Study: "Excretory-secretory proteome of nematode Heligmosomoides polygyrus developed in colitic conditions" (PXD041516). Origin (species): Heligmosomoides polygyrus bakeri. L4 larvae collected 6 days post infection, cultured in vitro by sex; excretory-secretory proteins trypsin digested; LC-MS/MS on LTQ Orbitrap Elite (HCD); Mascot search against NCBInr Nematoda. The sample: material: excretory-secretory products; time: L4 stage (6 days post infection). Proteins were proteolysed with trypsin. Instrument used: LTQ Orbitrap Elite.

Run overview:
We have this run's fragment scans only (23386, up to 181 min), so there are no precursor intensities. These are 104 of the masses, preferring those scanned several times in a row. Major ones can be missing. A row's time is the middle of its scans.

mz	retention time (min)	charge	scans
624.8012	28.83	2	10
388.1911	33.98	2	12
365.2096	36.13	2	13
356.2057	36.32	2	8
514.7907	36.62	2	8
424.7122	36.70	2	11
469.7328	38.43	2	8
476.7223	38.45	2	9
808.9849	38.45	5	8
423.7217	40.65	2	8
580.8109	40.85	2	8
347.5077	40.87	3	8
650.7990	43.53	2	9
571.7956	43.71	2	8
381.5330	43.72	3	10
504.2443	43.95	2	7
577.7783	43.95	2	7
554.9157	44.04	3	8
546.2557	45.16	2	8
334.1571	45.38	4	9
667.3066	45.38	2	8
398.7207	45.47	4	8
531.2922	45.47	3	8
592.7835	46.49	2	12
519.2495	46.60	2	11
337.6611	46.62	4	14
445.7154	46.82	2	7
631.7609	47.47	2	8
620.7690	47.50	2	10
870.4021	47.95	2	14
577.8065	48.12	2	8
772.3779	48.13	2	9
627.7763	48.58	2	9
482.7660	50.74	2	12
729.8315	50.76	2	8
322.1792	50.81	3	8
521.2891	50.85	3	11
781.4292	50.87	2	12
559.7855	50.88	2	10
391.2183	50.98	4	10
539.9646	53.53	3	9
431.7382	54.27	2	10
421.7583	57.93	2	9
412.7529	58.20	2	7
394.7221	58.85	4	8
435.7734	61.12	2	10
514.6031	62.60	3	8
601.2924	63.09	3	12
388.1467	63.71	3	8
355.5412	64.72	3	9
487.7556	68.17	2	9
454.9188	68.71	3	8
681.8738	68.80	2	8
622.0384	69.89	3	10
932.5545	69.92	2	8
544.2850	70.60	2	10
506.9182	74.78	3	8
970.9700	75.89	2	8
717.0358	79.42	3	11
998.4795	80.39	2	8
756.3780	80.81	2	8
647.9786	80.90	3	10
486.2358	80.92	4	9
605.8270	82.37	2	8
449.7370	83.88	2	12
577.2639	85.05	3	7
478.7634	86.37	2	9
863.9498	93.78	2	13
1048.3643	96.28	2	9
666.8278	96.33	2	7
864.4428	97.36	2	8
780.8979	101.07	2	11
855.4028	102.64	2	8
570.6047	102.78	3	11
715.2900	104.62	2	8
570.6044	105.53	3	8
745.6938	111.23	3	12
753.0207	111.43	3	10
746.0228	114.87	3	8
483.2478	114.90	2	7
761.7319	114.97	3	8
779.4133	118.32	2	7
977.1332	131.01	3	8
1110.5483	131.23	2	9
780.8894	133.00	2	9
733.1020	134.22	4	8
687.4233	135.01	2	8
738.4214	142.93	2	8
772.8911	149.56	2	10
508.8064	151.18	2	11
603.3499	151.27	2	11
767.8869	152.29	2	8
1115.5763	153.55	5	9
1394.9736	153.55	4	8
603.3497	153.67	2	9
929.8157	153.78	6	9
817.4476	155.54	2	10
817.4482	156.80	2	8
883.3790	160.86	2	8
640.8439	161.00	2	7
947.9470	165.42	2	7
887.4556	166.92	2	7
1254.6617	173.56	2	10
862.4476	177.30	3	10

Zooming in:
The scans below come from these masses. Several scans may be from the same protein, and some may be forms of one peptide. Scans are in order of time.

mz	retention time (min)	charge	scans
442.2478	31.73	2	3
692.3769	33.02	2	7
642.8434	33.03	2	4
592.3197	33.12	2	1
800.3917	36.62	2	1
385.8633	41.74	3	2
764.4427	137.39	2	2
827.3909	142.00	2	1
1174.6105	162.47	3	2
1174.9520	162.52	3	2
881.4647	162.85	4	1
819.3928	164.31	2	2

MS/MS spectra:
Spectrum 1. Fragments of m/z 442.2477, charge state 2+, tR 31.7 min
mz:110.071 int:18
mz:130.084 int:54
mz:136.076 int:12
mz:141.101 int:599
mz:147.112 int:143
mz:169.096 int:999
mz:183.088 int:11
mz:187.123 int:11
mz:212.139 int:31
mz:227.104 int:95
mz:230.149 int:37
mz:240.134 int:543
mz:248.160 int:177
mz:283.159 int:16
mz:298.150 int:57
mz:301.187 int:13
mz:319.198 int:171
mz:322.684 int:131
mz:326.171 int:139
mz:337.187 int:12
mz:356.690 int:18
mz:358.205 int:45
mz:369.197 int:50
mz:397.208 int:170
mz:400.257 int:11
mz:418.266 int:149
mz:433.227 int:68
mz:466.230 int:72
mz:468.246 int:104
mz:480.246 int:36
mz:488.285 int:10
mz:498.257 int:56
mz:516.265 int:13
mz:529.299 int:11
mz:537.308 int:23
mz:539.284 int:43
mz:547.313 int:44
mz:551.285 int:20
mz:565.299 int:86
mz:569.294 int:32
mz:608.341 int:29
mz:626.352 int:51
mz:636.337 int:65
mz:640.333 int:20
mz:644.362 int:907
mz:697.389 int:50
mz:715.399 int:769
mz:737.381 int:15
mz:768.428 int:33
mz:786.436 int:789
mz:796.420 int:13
Leading candidate: PAAPEVATK (high, 99%)
From: DUF4794 domain-containing protein (HPBE_LOCUS426, A0A183F2Q1)
Ions assigned: {"y_1": 147.112, "y_2": 248.160, "y_3": 319.198, "y_4": 418.266, "y_5": 547.313, "y_6": 644.362, "y_6(2+)": 322.684, "y_7": 715.399, "y_7(2+)": 358.205, "y_8": 786.436, "b_2": 169.096, "b_3": 240.134, "b_4": 337.187, "b_5": 466.230, "b_6": 565.299, "b_7": 636.337, "b_8": 737.381, "y_1-17": 130.084, "y_2-18": 230.149, "y_3-18": 301.187, "y_4-18": 400.257, "y_5-18": 529.299, "y_6-18": 626.352, "y_7-18": 697.389, "y_8-18": 768.428, "a_2": 141.101, "a_3": 212.139, "a_7": 608.341, "int(PE)": 227.104, "int(PEV)": 326.171, "int(APEV)": 397.208, "int(PEVAT)": 498.257}

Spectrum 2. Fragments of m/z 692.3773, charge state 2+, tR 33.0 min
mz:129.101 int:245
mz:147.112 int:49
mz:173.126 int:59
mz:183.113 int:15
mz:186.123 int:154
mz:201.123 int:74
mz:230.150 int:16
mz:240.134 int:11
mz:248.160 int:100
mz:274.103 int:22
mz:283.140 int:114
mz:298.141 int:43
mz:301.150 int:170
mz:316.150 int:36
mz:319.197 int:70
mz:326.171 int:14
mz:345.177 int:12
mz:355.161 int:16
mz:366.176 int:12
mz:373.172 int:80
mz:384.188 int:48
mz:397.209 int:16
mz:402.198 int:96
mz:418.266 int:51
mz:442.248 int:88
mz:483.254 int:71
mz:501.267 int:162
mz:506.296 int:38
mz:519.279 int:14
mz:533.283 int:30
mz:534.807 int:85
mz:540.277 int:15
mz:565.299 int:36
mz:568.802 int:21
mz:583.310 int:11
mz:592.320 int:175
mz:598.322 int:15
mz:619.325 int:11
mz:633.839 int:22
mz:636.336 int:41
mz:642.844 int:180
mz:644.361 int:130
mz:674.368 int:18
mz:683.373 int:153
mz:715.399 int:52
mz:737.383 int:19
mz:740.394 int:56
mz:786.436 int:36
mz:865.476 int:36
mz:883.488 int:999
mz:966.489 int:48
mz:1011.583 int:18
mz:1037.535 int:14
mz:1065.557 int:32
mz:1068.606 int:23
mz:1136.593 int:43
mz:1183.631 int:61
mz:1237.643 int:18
Against scan 1, this peptide measures about 500.26 Da heavier. Recurring here: that scan's y_1, y_2, y_3, y_4, y_6, y_7 and y_8. Shifted by that mass: scan 1's b_3 to 740.394 (b_8 here), b_5 to 966.489 (b_10 here), b_6 to 1065.557 (b_11 here), b_7 to 1136.593 (b_12 here), b_8 to 1237.643 (b_13 here).
Leading candidate: VTDGKPAAPEVATK (high, 99%)
From: DUF4794 domain-containing protein (HPBE_LOCUS426, A0A183F2Q1)
Ions assigned: {"y_1": 147.112, "y_2": 248.160, "y_3": 319.197, "y_4": 418.266, "y_6": 644.361, "y_7": 715.399, "y_8": 786.436, "y_9": 883.488, "y_9(2+)": 442.248, "y_10": 1011.583, "y_10(2+)": 506.296, "y_11": 1068.606, "y_11(2+)": 534.807, "y_12": 1183.631, "y_12(2+)": 592.320, "y_13(2+)": 642.844, "b_2": 201.123, "b_3": 316.150, "b_4": 373.172, "b_5": 501.267, "b_6": 598.322, "b_8": 740.394, "b_10": 966.489, "b_11": 1065.557, "b_11(2+)": 533.283, "b_12": 1136.593, "b_12(2+)": 568.802, "b_13": 1237.643, "b_13(2+)": 619.325, "y_1-18": 129.101, "y_2-18": 230.150, "y_9-18": 865.476, "y_12-18(2+)": 583.310, "y_13-18(2+)": 633.839, "b_2-18": 183.113, "b_3-18": 298.141, "b_4-18": 355.161, "b_5-18": 483.254, "a_2": 173.126, "a_4": 345.177, "parent-18(2+)": 683.373, "int(GK)": 186.123, "int(PAA)": 240.134, "int(TDG)": 274.103, "int(DGK)": 301.150, "int(PEV)": 326.171, "int(APEV)": 397.209, "int(TDGK)": 402.198, "int(PAAPEV)": 565.299}

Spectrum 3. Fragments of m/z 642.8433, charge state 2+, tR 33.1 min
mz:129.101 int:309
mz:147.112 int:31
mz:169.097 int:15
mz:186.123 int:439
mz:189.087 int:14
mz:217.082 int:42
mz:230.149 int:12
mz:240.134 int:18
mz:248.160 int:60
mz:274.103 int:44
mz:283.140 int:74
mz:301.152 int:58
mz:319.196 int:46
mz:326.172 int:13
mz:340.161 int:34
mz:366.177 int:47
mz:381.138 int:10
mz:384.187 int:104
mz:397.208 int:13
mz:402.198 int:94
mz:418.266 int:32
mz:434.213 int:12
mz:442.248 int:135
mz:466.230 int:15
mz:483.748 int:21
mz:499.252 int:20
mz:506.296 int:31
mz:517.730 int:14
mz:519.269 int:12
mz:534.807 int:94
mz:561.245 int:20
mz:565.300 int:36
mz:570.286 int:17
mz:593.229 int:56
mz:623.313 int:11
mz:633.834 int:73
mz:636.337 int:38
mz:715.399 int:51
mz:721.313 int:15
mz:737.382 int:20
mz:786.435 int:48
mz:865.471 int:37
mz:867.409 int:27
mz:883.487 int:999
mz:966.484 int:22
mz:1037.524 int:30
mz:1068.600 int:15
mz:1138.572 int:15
Against scan 2, this peptide measures about 99.07 Da lighter. The peaks in common include that scan's y_4, y_7, y_8, y_9, y_9(2+), y_10(2+), y_11 and y_11(2+). Shifted by that mass: scan 2's b_3 to 217.082 (b_2 here), b_4 to 274.103 (b_3 here), b_5 to 402.198 (b_4 here), b_6 to 499.252 (b_5 here), b_10 to 867.409 (b_9 here).
Leading candidate: TDGKPAAPEVATK (high, 99%)
From: DUF4794 domain-containing protein (HPBE_LOCUS426, A0A183F2Q1)
Ions assigned: {"y_1": 147.112, "y_2": 248.160, "y_3": 319.196, "y_4": 418.266, "y_7": 715.399, "y_8": 786.435, "y_9": 883.487, "y_9(2+)": 442.248, "y_10(2+)": 506.296, "y_11": 1068.600, "y_11(2+)": 534.807, "b_2": 217.082, "b_3": 274.103, "b_4": 402.198, "b_5": 499.252, "b_6": 570.286, "b_9": 867.409, "b_9(2+)": 434.213, "b_10": 966.484, "b_10(2+)": 483.748, "b_11": 1037.524, "b_11(2+)": 519.269, "b_12": 1138.572, "y_1-18": 129.101, "y_2-18": 230.149, "y_9-18": 865.471, "b_4-18": 384.187, "b_7-18": 623.313, "a_2": 189.087, "parent-18(2+)": 633.834, "int(PA)": 169.097, "int(GK)": 186.123, "int(PAA)": 240.134, "int(DGK)": 301.152, "int(PEV)": 326.172, "int(APEV)": 397.208, "int(PAAPE)": 466.230, "int(PAAPEV)": 565.300}

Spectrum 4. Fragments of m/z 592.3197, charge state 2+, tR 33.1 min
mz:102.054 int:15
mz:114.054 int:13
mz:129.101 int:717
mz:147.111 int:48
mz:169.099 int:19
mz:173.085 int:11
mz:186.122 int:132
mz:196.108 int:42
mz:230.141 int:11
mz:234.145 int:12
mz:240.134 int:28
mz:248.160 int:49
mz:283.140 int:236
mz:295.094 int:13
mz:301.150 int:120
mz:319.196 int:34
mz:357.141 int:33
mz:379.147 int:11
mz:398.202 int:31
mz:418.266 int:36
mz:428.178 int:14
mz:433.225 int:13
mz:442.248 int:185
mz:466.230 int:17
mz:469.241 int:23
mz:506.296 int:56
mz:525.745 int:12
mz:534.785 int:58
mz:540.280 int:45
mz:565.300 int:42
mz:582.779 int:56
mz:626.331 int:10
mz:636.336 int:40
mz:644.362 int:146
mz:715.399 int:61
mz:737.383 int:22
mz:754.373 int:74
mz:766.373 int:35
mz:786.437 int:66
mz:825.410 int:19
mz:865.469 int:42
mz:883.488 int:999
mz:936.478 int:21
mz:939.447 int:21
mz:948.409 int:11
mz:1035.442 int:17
Compared with scan 3, the neutral mass is about 101.05 Da lighter. Recurring here: that scan's y_2, y_3, y_4, y_7, y_8, y_9, y_9(2+) and y_10(2+). Moved by the same mass, divided by the ion's charge: scan 3's b_4 to 301.150 (b_3 here), b_5 to 398.202 (b_4 here), b_6 to 469.241 (b_5 here), b_9 to 766.373 (b_8 here), b_10(2+) to 433.225 (b_9(2+) here).
Leading candidate: DGKPAAPEVATK (high, 99%)
From: DUF4794 domain-containing protein (HPBE_LOCUS426, A0A183F2Q1)
Ions assigned: {"y_1": 147.111, "y_2": 248.160, "y_3": 319.196, "y_4": 418.266, "y_6": 644.362, "y_7": 715.399, "y_8": 786.437, "y_9": 883.488, "y_9(2+)": 442.248, "y_10(2+)": 506.296, "b_3": 301.150, "b_4": 398.202, "b_5": 469.241, "b_6": 540.280, "b_8": 766.373, "b_9(2+)": 433.225, "b_10": 936.478, "y_1-18": 129.101, "b_3-18": 283.140, "int(PA)": 169.099, "int(GK)": 186.122, "int(PAA)": 240.134, "int(PAAPE)": 466.230, "int(PAAPEV)": 565.300, "imm. E": 102.054}

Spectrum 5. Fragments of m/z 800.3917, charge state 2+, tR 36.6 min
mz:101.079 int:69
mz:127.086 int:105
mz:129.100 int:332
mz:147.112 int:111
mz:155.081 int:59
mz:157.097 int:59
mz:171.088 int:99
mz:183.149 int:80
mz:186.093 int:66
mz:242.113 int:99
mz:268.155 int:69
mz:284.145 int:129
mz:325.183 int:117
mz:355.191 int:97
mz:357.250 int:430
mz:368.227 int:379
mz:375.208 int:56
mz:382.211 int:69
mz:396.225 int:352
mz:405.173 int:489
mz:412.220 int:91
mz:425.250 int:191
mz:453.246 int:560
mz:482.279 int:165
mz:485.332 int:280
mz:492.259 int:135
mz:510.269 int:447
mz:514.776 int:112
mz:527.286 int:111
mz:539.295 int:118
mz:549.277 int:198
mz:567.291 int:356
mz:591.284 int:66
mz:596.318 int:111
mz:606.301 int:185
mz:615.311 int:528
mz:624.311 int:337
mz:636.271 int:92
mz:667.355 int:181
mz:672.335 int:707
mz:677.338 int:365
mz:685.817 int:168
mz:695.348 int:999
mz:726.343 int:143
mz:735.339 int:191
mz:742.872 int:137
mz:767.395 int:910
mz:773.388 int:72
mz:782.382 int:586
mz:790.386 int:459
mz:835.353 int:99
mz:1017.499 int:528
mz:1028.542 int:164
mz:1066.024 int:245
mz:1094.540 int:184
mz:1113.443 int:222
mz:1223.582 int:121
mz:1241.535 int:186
Leading candidate: KVM(ox)TDEDYDKPLK as its M+2 isotope (fairly high, 90%)
From: UBX domain-containing protein (HPBE_LOCUS5587, A0A183FG48)
Ions assigned: {"y_1": 147.112, "y_3": 357.250, "y_10": 1223.582, "y_11(2+)": 685.817, "y_12(2+)": 735.339, "b_3": 375.208, "b_5": 591.284, "b_7": 835.353, "b_9": 1113.443, "b_10": 1241.535, "b_12(2+)": 726.343, "b_5-64": 527.286, "parent-64(2+)": 767.395, "parent-18(2+)": 790.386}

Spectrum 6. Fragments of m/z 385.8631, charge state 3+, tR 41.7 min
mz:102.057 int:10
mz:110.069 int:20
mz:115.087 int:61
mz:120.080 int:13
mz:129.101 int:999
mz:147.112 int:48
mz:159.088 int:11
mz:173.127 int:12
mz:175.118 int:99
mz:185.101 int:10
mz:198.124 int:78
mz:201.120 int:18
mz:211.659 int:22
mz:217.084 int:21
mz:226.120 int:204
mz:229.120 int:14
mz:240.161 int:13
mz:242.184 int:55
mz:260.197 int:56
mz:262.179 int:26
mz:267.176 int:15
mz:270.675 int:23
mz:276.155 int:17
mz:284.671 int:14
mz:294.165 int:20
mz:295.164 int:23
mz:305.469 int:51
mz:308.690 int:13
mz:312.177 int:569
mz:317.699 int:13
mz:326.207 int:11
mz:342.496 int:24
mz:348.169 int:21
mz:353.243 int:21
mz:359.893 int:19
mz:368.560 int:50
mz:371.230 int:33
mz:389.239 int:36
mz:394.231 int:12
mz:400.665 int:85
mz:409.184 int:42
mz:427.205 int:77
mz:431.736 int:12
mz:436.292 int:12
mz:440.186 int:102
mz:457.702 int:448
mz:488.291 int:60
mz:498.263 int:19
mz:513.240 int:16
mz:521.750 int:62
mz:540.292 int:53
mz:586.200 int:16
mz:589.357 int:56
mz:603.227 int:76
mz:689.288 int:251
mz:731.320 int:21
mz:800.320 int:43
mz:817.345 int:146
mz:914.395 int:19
Leading candidate: LKPQC(mmts)LDHR (high, 99%)
From: ShKT domain-containing protein (HPBE_LOCUS22048, A0A3P8D883)
Ions assigned: {"y_1": 175.118, "y_2": 312.177, "y_3": 427.205, "y_4": 540.292, "y_5": 689.288, "y_6": 817.345, "y_7": 914.395, "y_7(2+)": 457.702, "y_7(3+)": 305.469, "y_8(2+)": 521.750, "y_8(3+)": 348.169, "b_2": 242.184, "y_2-18": 294.165, "y_6-17": 800.320, "y_6-17(2+)": 400.665, "y_8-17(2+)": 513.240, "int(PQ-28)": 198.124, "int(PQ)": 226.120, "int(LD)": 229.120, "int(PQC(mmts)LD)": 603.227, "imm. H": 110.069}

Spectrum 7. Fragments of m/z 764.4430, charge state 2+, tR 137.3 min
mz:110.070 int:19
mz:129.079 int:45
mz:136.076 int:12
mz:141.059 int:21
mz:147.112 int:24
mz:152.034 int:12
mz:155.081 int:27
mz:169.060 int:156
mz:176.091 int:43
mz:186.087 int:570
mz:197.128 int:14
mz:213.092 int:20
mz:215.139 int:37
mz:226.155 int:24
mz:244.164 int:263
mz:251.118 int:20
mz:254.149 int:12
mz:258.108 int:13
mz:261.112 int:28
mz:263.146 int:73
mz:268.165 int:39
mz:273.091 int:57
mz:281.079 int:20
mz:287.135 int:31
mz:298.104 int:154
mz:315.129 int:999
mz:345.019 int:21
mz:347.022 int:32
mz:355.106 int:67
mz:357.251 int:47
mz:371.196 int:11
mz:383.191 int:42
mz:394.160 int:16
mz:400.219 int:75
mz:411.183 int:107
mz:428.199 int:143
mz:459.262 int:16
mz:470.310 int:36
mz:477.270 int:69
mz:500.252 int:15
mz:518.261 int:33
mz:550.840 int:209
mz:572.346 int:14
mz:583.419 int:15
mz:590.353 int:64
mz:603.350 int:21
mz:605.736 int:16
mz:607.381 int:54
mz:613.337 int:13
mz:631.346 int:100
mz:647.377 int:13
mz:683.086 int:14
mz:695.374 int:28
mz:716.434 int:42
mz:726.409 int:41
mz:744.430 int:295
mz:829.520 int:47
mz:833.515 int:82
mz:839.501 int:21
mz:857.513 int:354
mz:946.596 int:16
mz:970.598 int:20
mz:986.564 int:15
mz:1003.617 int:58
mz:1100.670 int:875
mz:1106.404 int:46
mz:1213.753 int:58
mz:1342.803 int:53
Leading candidate: GQELPGISYLLIPK (high, 99%)
From: DUF4794 domain-containing protein (HPBE_LOCUS426, A0A183F2Q1)
Ions assigned: {"y_1": 147.112, "y_2": 244.164, "y_3": 357.251, "y_5": 583.419, "y_7": 833.515, "y_8": 946.596, "y_9": 1003.617, "y_10": 1100.670, "y_10(2+)": 550.840, "y_11": 1213.753, "y_11(2+)": 607.381, "y_12": 1342.803, "b_2": 186.087, "b_3": 315.129, "b_7": 695.374, "y_2-18": 226.155, "b_2-17": 169.060, "b_3-17": 298.104, "b_4-17": 411.183, "a_3": 287.135, "int(PG)": 155.081, "int(QE)": 258.108, "int(LPG)": 268.165, "int(ISYL)": 477.270, "int(PGISY)": 518.261, "int(PGISYL)": 631.346, "imm. Y": 136.076}

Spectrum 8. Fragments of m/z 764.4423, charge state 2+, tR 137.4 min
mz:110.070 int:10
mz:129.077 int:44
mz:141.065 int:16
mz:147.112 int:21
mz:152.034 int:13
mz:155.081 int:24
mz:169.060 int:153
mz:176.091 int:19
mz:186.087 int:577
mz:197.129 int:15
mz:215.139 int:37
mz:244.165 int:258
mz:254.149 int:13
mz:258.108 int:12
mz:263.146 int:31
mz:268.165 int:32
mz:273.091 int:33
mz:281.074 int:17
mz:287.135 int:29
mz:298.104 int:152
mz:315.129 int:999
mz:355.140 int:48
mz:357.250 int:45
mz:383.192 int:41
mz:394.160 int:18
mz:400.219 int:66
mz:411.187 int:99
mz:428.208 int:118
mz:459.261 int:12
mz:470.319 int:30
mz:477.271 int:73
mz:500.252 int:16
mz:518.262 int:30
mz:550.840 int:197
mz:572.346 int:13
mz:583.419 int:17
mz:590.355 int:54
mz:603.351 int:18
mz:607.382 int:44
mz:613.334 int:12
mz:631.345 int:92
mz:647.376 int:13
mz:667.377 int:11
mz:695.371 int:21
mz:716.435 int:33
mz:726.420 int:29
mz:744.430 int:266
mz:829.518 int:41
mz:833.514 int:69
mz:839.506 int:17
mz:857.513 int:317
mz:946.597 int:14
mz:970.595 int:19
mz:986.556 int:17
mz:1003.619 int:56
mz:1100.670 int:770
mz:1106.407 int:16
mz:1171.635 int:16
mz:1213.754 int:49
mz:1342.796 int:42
The same precursor as scan 7 and at about the same time. Recurring here: that scan's y_7, y_8, y_9, y_10, y_10(2+), y_11, y_11(2+) and y_12.
Leading candidate: GQELPGISYLLIPK (high, 99%)
From: DUF4794 domain-containing protein (HPBE_LOCUS426, A0A183F2Q1)
Ions assigned: {"y_1": 147.112, "y_2": 244.165, "y_3": 357.250, "y_5": 583.419, "y_7": 833.514, "y_8": 946.597, "y_9": 1003.619, "y_10": 1100.670, "y_10(2+)": 550.840, "y_11": 1213.754, "y_11(2+)": 607.382, "y_12": 1342.796, "b_2": 186.087, "b_3": 315.129, "b_4": 428.208, "b_7": 695.371, "b_11": 1171.635, "b_2-17": 169.060, "b_3-17": 298.104, "b_4-17": 411.187, "a_3": 287.135, "a_4": 400.219, "a_7": 667.377, "int(PG)": 155.081, "int(QE)": 258.108, "int(LPG)": 268.165, "int(ISYL)": 477.271, "int(PGISY)": 518.262, "int(PGISYL)": 631.345}

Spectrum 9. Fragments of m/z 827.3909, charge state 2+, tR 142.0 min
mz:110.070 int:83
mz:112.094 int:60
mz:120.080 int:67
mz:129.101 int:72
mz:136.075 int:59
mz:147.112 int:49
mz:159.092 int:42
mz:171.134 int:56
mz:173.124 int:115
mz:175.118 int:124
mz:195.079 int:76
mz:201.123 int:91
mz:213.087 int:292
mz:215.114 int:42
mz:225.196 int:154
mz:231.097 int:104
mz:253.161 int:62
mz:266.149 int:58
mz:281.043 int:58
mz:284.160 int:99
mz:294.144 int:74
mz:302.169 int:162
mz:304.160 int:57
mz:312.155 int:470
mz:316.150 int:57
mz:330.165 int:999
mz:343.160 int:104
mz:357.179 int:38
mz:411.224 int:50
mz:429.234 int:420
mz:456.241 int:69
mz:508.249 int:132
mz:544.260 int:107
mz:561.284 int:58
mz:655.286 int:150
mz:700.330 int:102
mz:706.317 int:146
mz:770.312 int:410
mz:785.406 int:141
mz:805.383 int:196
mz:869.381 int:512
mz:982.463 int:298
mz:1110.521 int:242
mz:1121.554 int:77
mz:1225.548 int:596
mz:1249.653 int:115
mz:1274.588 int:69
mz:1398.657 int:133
Leading candidate: (ac)-STVVDQLVDM(ox)GFER (high, 99%)
From: UBX domain-containing protein (HPBE_LOCUS5587, A0A183FG48)
Ions assigned: {"y_1": 175.118, "y_2": 304.160, "y_4": 508.249, "y_5": 655.286, "y_6": 770.312, "y_7": 869.381, "y_8": 982.463, "y_9": 1110.521, "y_10": 1225.548, "b_2": 231.097, "b_3": 330.165, "b_4": 429.234, "b_5": 544.260, "b_7": 785.406, "y_6-64": 706.317, "y_7-64": 805.383, "b_2-18": 213.087, "b_3-18": 312.155, "b_4-18": 411.224, "a_3": 302.169, "int(TV)": 201.123, "int(VDQ)": 343.160, "int(DQL)": 357.179, "int(VDQL)": 456.241, "imm. F": 120.080}

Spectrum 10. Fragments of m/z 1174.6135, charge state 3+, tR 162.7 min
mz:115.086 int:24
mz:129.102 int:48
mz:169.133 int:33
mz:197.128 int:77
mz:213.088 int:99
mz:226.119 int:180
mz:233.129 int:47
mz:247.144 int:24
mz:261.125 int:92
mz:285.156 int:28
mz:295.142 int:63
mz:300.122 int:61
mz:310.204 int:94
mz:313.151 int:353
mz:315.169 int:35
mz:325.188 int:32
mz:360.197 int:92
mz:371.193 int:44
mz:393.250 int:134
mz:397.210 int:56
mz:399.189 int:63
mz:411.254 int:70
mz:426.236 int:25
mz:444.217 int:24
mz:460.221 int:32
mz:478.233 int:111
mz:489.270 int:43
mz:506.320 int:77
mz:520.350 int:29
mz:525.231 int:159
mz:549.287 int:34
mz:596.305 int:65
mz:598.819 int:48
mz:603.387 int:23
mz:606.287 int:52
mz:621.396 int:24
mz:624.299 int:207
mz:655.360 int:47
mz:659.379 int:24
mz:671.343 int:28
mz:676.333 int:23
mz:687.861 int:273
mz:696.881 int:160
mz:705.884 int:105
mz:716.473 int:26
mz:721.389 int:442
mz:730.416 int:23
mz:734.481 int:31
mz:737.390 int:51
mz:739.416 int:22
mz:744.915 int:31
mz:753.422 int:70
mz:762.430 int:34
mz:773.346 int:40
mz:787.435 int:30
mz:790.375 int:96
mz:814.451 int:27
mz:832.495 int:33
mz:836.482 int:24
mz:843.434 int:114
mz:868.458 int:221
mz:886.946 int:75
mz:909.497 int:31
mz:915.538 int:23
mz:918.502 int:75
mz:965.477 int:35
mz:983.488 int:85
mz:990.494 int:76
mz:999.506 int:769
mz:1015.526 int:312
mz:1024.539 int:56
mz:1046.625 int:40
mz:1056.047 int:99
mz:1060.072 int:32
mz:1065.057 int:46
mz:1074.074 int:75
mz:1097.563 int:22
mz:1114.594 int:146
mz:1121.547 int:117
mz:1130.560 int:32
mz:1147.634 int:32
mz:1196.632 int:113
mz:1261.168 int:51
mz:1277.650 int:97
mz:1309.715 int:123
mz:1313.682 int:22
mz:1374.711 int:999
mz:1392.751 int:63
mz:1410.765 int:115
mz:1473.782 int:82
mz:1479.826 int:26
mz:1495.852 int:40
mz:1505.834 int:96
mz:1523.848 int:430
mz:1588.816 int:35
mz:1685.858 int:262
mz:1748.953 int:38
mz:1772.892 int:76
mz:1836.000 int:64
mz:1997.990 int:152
Leading candidate: ADKYPTNPLPVITLPQSPDVPYVFFPVQSYK as its M+1 isotope (high, 99%)
From: DUF4794 domain-containing protein (HPBE_LOCUS426, A0A183F2Q1)
Ions assigned: {"y_3": 397.210, "y_6": 721.389, "y_7": 868.458, "y_8": 1015.526, "y_9": 1114.594, "y_10": 1277.650, "y_11": 1374.711, "y_11(2+)": 687.861, "y_12": 1473.782, "y_12(2+)": 737.390, "y_13": 1588.816, "y_14": 1685.858, "y_14(2+)": 843.434, "y_15": 1772.892, "y_15(2+)": 886.946, "y_17": 1997.990, "y_17(2+)": 999.506, "y_18(2+)": 1056.047, "y_22(2+)": 1261.168, "b_3": 315.169, "b_4": 478.233, "b_6": 676.333, "b_7": 790.375, "b_8(2+)": 444.217, "b_10": 1097.563, "b_10(2+)": 549.287, "b_11": 1196.632, "b_11(2+)": 598.819, "b_12": 1309.715, "b_12(2+)": 655.360, "b_13": 1410.765, "b_13(2+)": 705.884, "b_14": 1523.848, "b_14(2+)": 762.430, "b_16": 1748.953, "b_17": 1836.000, "b_17(2+)": 918.502, "b_19(2+)": 1024.539, "b_20(2+)": 1074.074, "y_1-18": 129.102, "y_17-18(2+)": 990.494, "b_4-18": 460.221, "b_7-17": 773.346, "b_9-17": 983.488, "b_13-18": 1392.751, "b_13-18(2+)": 696.881, "b_14-18": 1505.834, "b_14-18(2+)": 753.422, "b_17-18(2+)": 909.497, "a_14": 1495.852, "int(PV-28)": 169.133, "int(PV)": 197.128, "int(PD)": 213.088, "int(PQ)": 226.119, "int(YP-28)": 233.129, "int(VF)": 247.144, "int(YP)": 261.125, "int(FF)": 295.142, "int(SPD)": 300.122, "int(PTN)": 313.151, "int(NPL)": 325.188, "int(SPDV)": 399.189, "int(TNPL)": 426.236, "int(PLPVI)": 520.350, "int(PQSPD)": 525.231, "int(PLPVIT)": 621.396, "int(PQSPDV)": 624.299, "int(PDVPYV)": 671.343}

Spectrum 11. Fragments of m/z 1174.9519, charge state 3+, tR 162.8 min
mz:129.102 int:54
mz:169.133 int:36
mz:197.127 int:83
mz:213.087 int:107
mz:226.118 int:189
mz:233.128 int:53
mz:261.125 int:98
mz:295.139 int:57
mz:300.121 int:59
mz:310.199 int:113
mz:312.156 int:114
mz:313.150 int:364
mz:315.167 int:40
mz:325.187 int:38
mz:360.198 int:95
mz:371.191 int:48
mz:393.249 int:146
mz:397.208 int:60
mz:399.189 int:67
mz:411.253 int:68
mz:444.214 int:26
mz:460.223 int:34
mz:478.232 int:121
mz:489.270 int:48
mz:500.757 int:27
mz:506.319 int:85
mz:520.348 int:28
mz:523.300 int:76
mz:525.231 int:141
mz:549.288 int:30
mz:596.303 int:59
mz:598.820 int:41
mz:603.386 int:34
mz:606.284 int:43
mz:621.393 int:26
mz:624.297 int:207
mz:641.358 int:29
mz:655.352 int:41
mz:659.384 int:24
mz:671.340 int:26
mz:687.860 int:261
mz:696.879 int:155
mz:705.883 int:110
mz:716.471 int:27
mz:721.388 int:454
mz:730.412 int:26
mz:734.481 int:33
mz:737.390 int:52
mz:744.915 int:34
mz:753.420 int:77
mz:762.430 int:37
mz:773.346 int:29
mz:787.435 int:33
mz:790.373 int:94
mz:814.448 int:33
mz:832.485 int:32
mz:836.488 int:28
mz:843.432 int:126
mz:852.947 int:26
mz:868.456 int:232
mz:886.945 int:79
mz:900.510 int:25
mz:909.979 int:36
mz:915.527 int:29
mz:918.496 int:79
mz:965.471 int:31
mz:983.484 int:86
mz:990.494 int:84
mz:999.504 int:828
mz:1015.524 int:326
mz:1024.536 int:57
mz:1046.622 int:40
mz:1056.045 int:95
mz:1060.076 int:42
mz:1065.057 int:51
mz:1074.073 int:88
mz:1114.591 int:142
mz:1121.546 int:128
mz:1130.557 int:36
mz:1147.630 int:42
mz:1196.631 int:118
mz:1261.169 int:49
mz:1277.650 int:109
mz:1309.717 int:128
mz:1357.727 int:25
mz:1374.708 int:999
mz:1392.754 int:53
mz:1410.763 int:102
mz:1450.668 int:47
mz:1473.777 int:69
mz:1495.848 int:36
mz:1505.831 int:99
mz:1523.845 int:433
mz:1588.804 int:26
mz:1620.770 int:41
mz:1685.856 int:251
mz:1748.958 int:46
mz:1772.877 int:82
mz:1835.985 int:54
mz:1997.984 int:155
Leading candidate: ADKYPTNPLPVITLPQSPDVPYVFFPVQSYK as its M+2 isotope (high, 99%)
From: DUF4794 domain-containing protein (HPBE_LOCUS426, A0A183F2Q1)
Ions assigned: {"y_3": 397.208, "y_6": 721.388, "y_7": 868.456, "y_8": 1015.524, "y_9": 1114.591, "y_10": 1277.650, "y_11": 1374.708, "y_11(2+)": 687.860, "y_12": 1473.777, "y_12(2+)": 737.390, "y_13": 1588.804, "y_14": 1685.856, "y_14(2+)": 843.432, "y_15": 1772.877, "y_15(2+)": 886.945, "y_17": 1997.984, "y_17(2+)": 999.504, "y_18(2+)": 1056.045, "y_22(2+)": 1261.169, "b_3": 315.167, "b_4": 478.232, "b_7": 790.373, "b_8(2+)": 444.214, "b_9(2+)": 500.757, "b_10(2+)": 549.288, "b_11": 1196.631, "b_11(2+)": 598.820, "b_12": 1309.717, "b_13": 1410.763, "b_13(2+)": 705.883, "b_14": 1523.845, "b_14(2+)": 762.430, "b_16": 1748.958, "b_17": 1835.985, "b_17(2+)": 918.496, "b_19(2+)": 1024.536, "b_20(2+)": 1074.073, "y_1-18": 129.102, "y_17-18(2+)": 990.494, "y_24-17(2+)": 1357.727, "b_4-18": 460.223, "b_7-17": 773.346, "b_9-17": 983.484, "b_13-18": 1392.754, "b_13-18(2+)": 696.879, "b_14-18": 1505.831, "b_14-18(2+)": 753.420, "b_17-17(2+)": 909.979, "b_20-18(2+)": 1065.057, "a_14": 1495.848, "int(PV-28)": 169.133, "int(PV)": 197.127, "int(PD)": 213.087, "int(PQ)": 226.118, "int(YP-28)": 233.128, "int(YP)": 261.125, "int(PTN-18)": 295.139, "int(SPD)": 300.121, "int(PDV)": 312.156, "int(PTN)": 313.150, "int(NPL)": 325.187, "int(SPDV)": 399.189, "int(PLPVI)": 520.348, "int(PQSPD)": 525.231, "int(PLPVIT)": 621.393, "int(PQSPDV)": 624.297, "int(PDVPYV)": 671.340}

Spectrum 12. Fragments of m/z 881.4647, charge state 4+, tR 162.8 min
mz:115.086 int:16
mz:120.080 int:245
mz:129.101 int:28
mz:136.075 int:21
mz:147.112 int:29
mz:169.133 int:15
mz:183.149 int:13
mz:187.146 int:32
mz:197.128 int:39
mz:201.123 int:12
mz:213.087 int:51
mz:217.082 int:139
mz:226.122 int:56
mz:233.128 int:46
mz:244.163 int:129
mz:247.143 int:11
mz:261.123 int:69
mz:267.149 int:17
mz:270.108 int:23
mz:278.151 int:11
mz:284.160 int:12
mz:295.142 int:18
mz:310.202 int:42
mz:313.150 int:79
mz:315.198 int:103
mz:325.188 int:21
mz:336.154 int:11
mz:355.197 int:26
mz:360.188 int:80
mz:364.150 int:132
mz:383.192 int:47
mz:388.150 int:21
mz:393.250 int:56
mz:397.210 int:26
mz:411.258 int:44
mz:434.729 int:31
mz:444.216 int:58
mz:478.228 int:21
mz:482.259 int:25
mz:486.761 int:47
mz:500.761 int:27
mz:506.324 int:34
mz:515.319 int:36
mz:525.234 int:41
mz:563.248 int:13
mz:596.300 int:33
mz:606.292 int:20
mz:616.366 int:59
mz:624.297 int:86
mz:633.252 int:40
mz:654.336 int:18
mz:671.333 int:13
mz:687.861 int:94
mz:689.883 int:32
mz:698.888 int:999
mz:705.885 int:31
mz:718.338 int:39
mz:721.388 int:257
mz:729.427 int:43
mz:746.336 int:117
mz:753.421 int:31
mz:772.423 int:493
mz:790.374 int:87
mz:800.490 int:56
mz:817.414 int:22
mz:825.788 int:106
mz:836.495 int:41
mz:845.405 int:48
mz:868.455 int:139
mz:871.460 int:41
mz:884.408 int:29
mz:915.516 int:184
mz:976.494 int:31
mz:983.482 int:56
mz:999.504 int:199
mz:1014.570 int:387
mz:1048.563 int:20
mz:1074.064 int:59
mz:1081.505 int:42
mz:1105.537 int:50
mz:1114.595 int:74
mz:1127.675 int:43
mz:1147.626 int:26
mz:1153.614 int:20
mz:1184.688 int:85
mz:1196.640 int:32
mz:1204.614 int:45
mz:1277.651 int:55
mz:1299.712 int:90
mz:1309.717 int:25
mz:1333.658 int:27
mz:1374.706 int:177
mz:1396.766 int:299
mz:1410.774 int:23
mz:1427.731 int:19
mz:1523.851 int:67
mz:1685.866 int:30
Leading candidate: ADKYPTNPLPVITLPQSPDVPYVFFPVQSYK as its M+2 isotope (high, 99%)
From: DUF4794 domain-containing protein (HPBE_LOCUS426, A0A183F2Q1)
Ions assigned: {"y_1": 147.112, "y_3": 397.210, "y_6": 721.388, "y_7": 868.455, "y_7(2+)": 434.729, "y_9": 1114.595, "y_10": 1277.651, "y_11": 1374.706, "y_11(2+)": 687.861, "y_14": 1685.866, "y_17(2+)": 999.504, "b_4": 478.228, "b_7": 790.374, "b_8(2+)": 444.216, "b_9(2+)": 500.761, "b_11": 1196.640, "b_12": 1309.717, "b_13": 1410.774, "b_13(2+)": 705.885, "b_14": 1523.851, "b_20(2+)": 1074.064, "y_1-18": 129.101, "b_9-17": 983.482, "b_14-18(2+)": 753.421, "int(PTN-18)": 295.142, "int(PTN)": 313.150, "int(NPL)": 325.188, "int(PVIT)": 411.258, "int(PQSPD)": 525.234, "int(PQSPDV)": 624.297, "imm. F": 120.080, "imm. Y": 136.075}

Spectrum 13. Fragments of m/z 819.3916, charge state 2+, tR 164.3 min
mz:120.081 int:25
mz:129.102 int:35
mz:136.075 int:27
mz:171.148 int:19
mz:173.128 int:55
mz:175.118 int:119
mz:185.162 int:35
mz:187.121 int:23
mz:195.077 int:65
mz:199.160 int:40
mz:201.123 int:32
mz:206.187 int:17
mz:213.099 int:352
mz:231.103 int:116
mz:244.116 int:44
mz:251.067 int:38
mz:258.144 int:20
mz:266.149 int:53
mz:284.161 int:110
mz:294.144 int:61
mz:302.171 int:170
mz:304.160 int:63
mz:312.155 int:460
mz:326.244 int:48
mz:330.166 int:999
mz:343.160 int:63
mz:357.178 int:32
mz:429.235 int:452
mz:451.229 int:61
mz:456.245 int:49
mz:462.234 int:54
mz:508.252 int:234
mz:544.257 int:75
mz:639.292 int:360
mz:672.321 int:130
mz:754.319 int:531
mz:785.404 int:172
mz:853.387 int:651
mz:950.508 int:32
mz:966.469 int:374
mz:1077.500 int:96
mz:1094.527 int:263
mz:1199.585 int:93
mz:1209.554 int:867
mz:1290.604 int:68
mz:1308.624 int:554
Relative to scan 9, the neutral mass is about 16.00 Da lighter. Shared peaks include scan 9's b_3, b_4, b_5, b_7, y_1, y_2 and y_4. Moved by the same mass: that scan's y_5 to 639.292, y_6 to 754.319, y_7 to 853.387, y_8 to 966.469, y_9 to 1094.527.
Leading candidate: (ac)-STVVDQLVDMGFER (high, 99%)
From: UBX domain-containing protein (HPBE_LOCUS5587, A0A183FG48)
Ions assigned: {"y_1": 175.118, "y_2": 304.160, "y_3": 451.229, "y_4": 508.252, "y_5": 639.292, "y_6": 754.319, "y_7": 853.387, "y_8": 966.469, "y_9": 1094.527, "y_10": 1209.554, "y_11": 1308.624, "b_3": 330.166, "b_4": 429.235, "b_5": 544.257, "b_6": 672.321, "b_7": 785.404, "y_9-17": 1077.500, "y_11-18": 1290.604, "b_3-18": 312.155, "a_3": 302.171, "int(TV-28)": 173.128, "int(TV)": 201.123, "int(VDQ)": 343.160, "int(DQL)": 357.178, "int(VDQL)": 456.245, "imm. F": 120.081}

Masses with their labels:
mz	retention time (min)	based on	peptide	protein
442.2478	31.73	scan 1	PAAPEVATK	DUF4794 domain-containing protein (A0A183F2Q1)
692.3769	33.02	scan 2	VTDGKPAAPEVATK	DUF4794 domain-containing protein (A0A183F2Q1)
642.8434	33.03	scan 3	TDGKPAAPEVATK	DUF4794 domain-containing protein (A0A183F2Q1)
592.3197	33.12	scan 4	DGKPAAPEVATK	DUF4794 domain-containing protein (A0A183F2Q1)
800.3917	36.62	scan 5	KVM(ox)TDEDYDKPLK as its M+2 isotope	UBX domain-containing protein (A0A183FG48)
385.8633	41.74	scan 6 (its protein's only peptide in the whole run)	LKPQC(mmts)LDHR	ShKT domain-containing protein (A0A3P8D883) (rests on one peptide)
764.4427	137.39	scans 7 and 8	GQELPGISYLLIPK	DUF4794 domain-containing protein (A0A183F2Q1)
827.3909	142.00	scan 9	(ac)-STVVDQLVDM(ox)GFER	UBX domain-containing protein (A0A183FG48)
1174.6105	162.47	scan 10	ADKYPTNPLPVITLPQSPDVPYVFFPVQSYK as its M+1 isotope	DUF4794 domain-containing protein (A0A183F2Q1)
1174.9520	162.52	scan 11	ADKYPTNPLPVITLPQSPDVPYVFFPVQSYK as its M+2 isotope	DUF4794 domain-containing protein (A0A183F2Q1)
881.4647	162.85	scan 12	ADKYPTNPLPVITLPQSPDVPYVFFPVQSYK as its M+2 isotope	DUF4794 domain-containing protein (A0A183F2Q1)
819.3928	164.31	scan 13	(ac)-STVVDQLVDMGFER	UBX domain-containing protein (A0A183FG48)

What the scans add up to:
- Scans 1, 2, 3, 4, 7, 8, 10, 11 and 12: 6 peptides of DUF4794 domain-containing protein (HPBE_LOCUS426, A0A183F2Q1). These scans cover residues 229-242 and 296-340 of its 355 residues.
- Scans 5, 9 and 13: 2 peptides of UBX domain-containing protein (HPBE_LOCUS5587, A0A183FG48). These scans cover residues 2-15 and 183-195 of its 211 residues.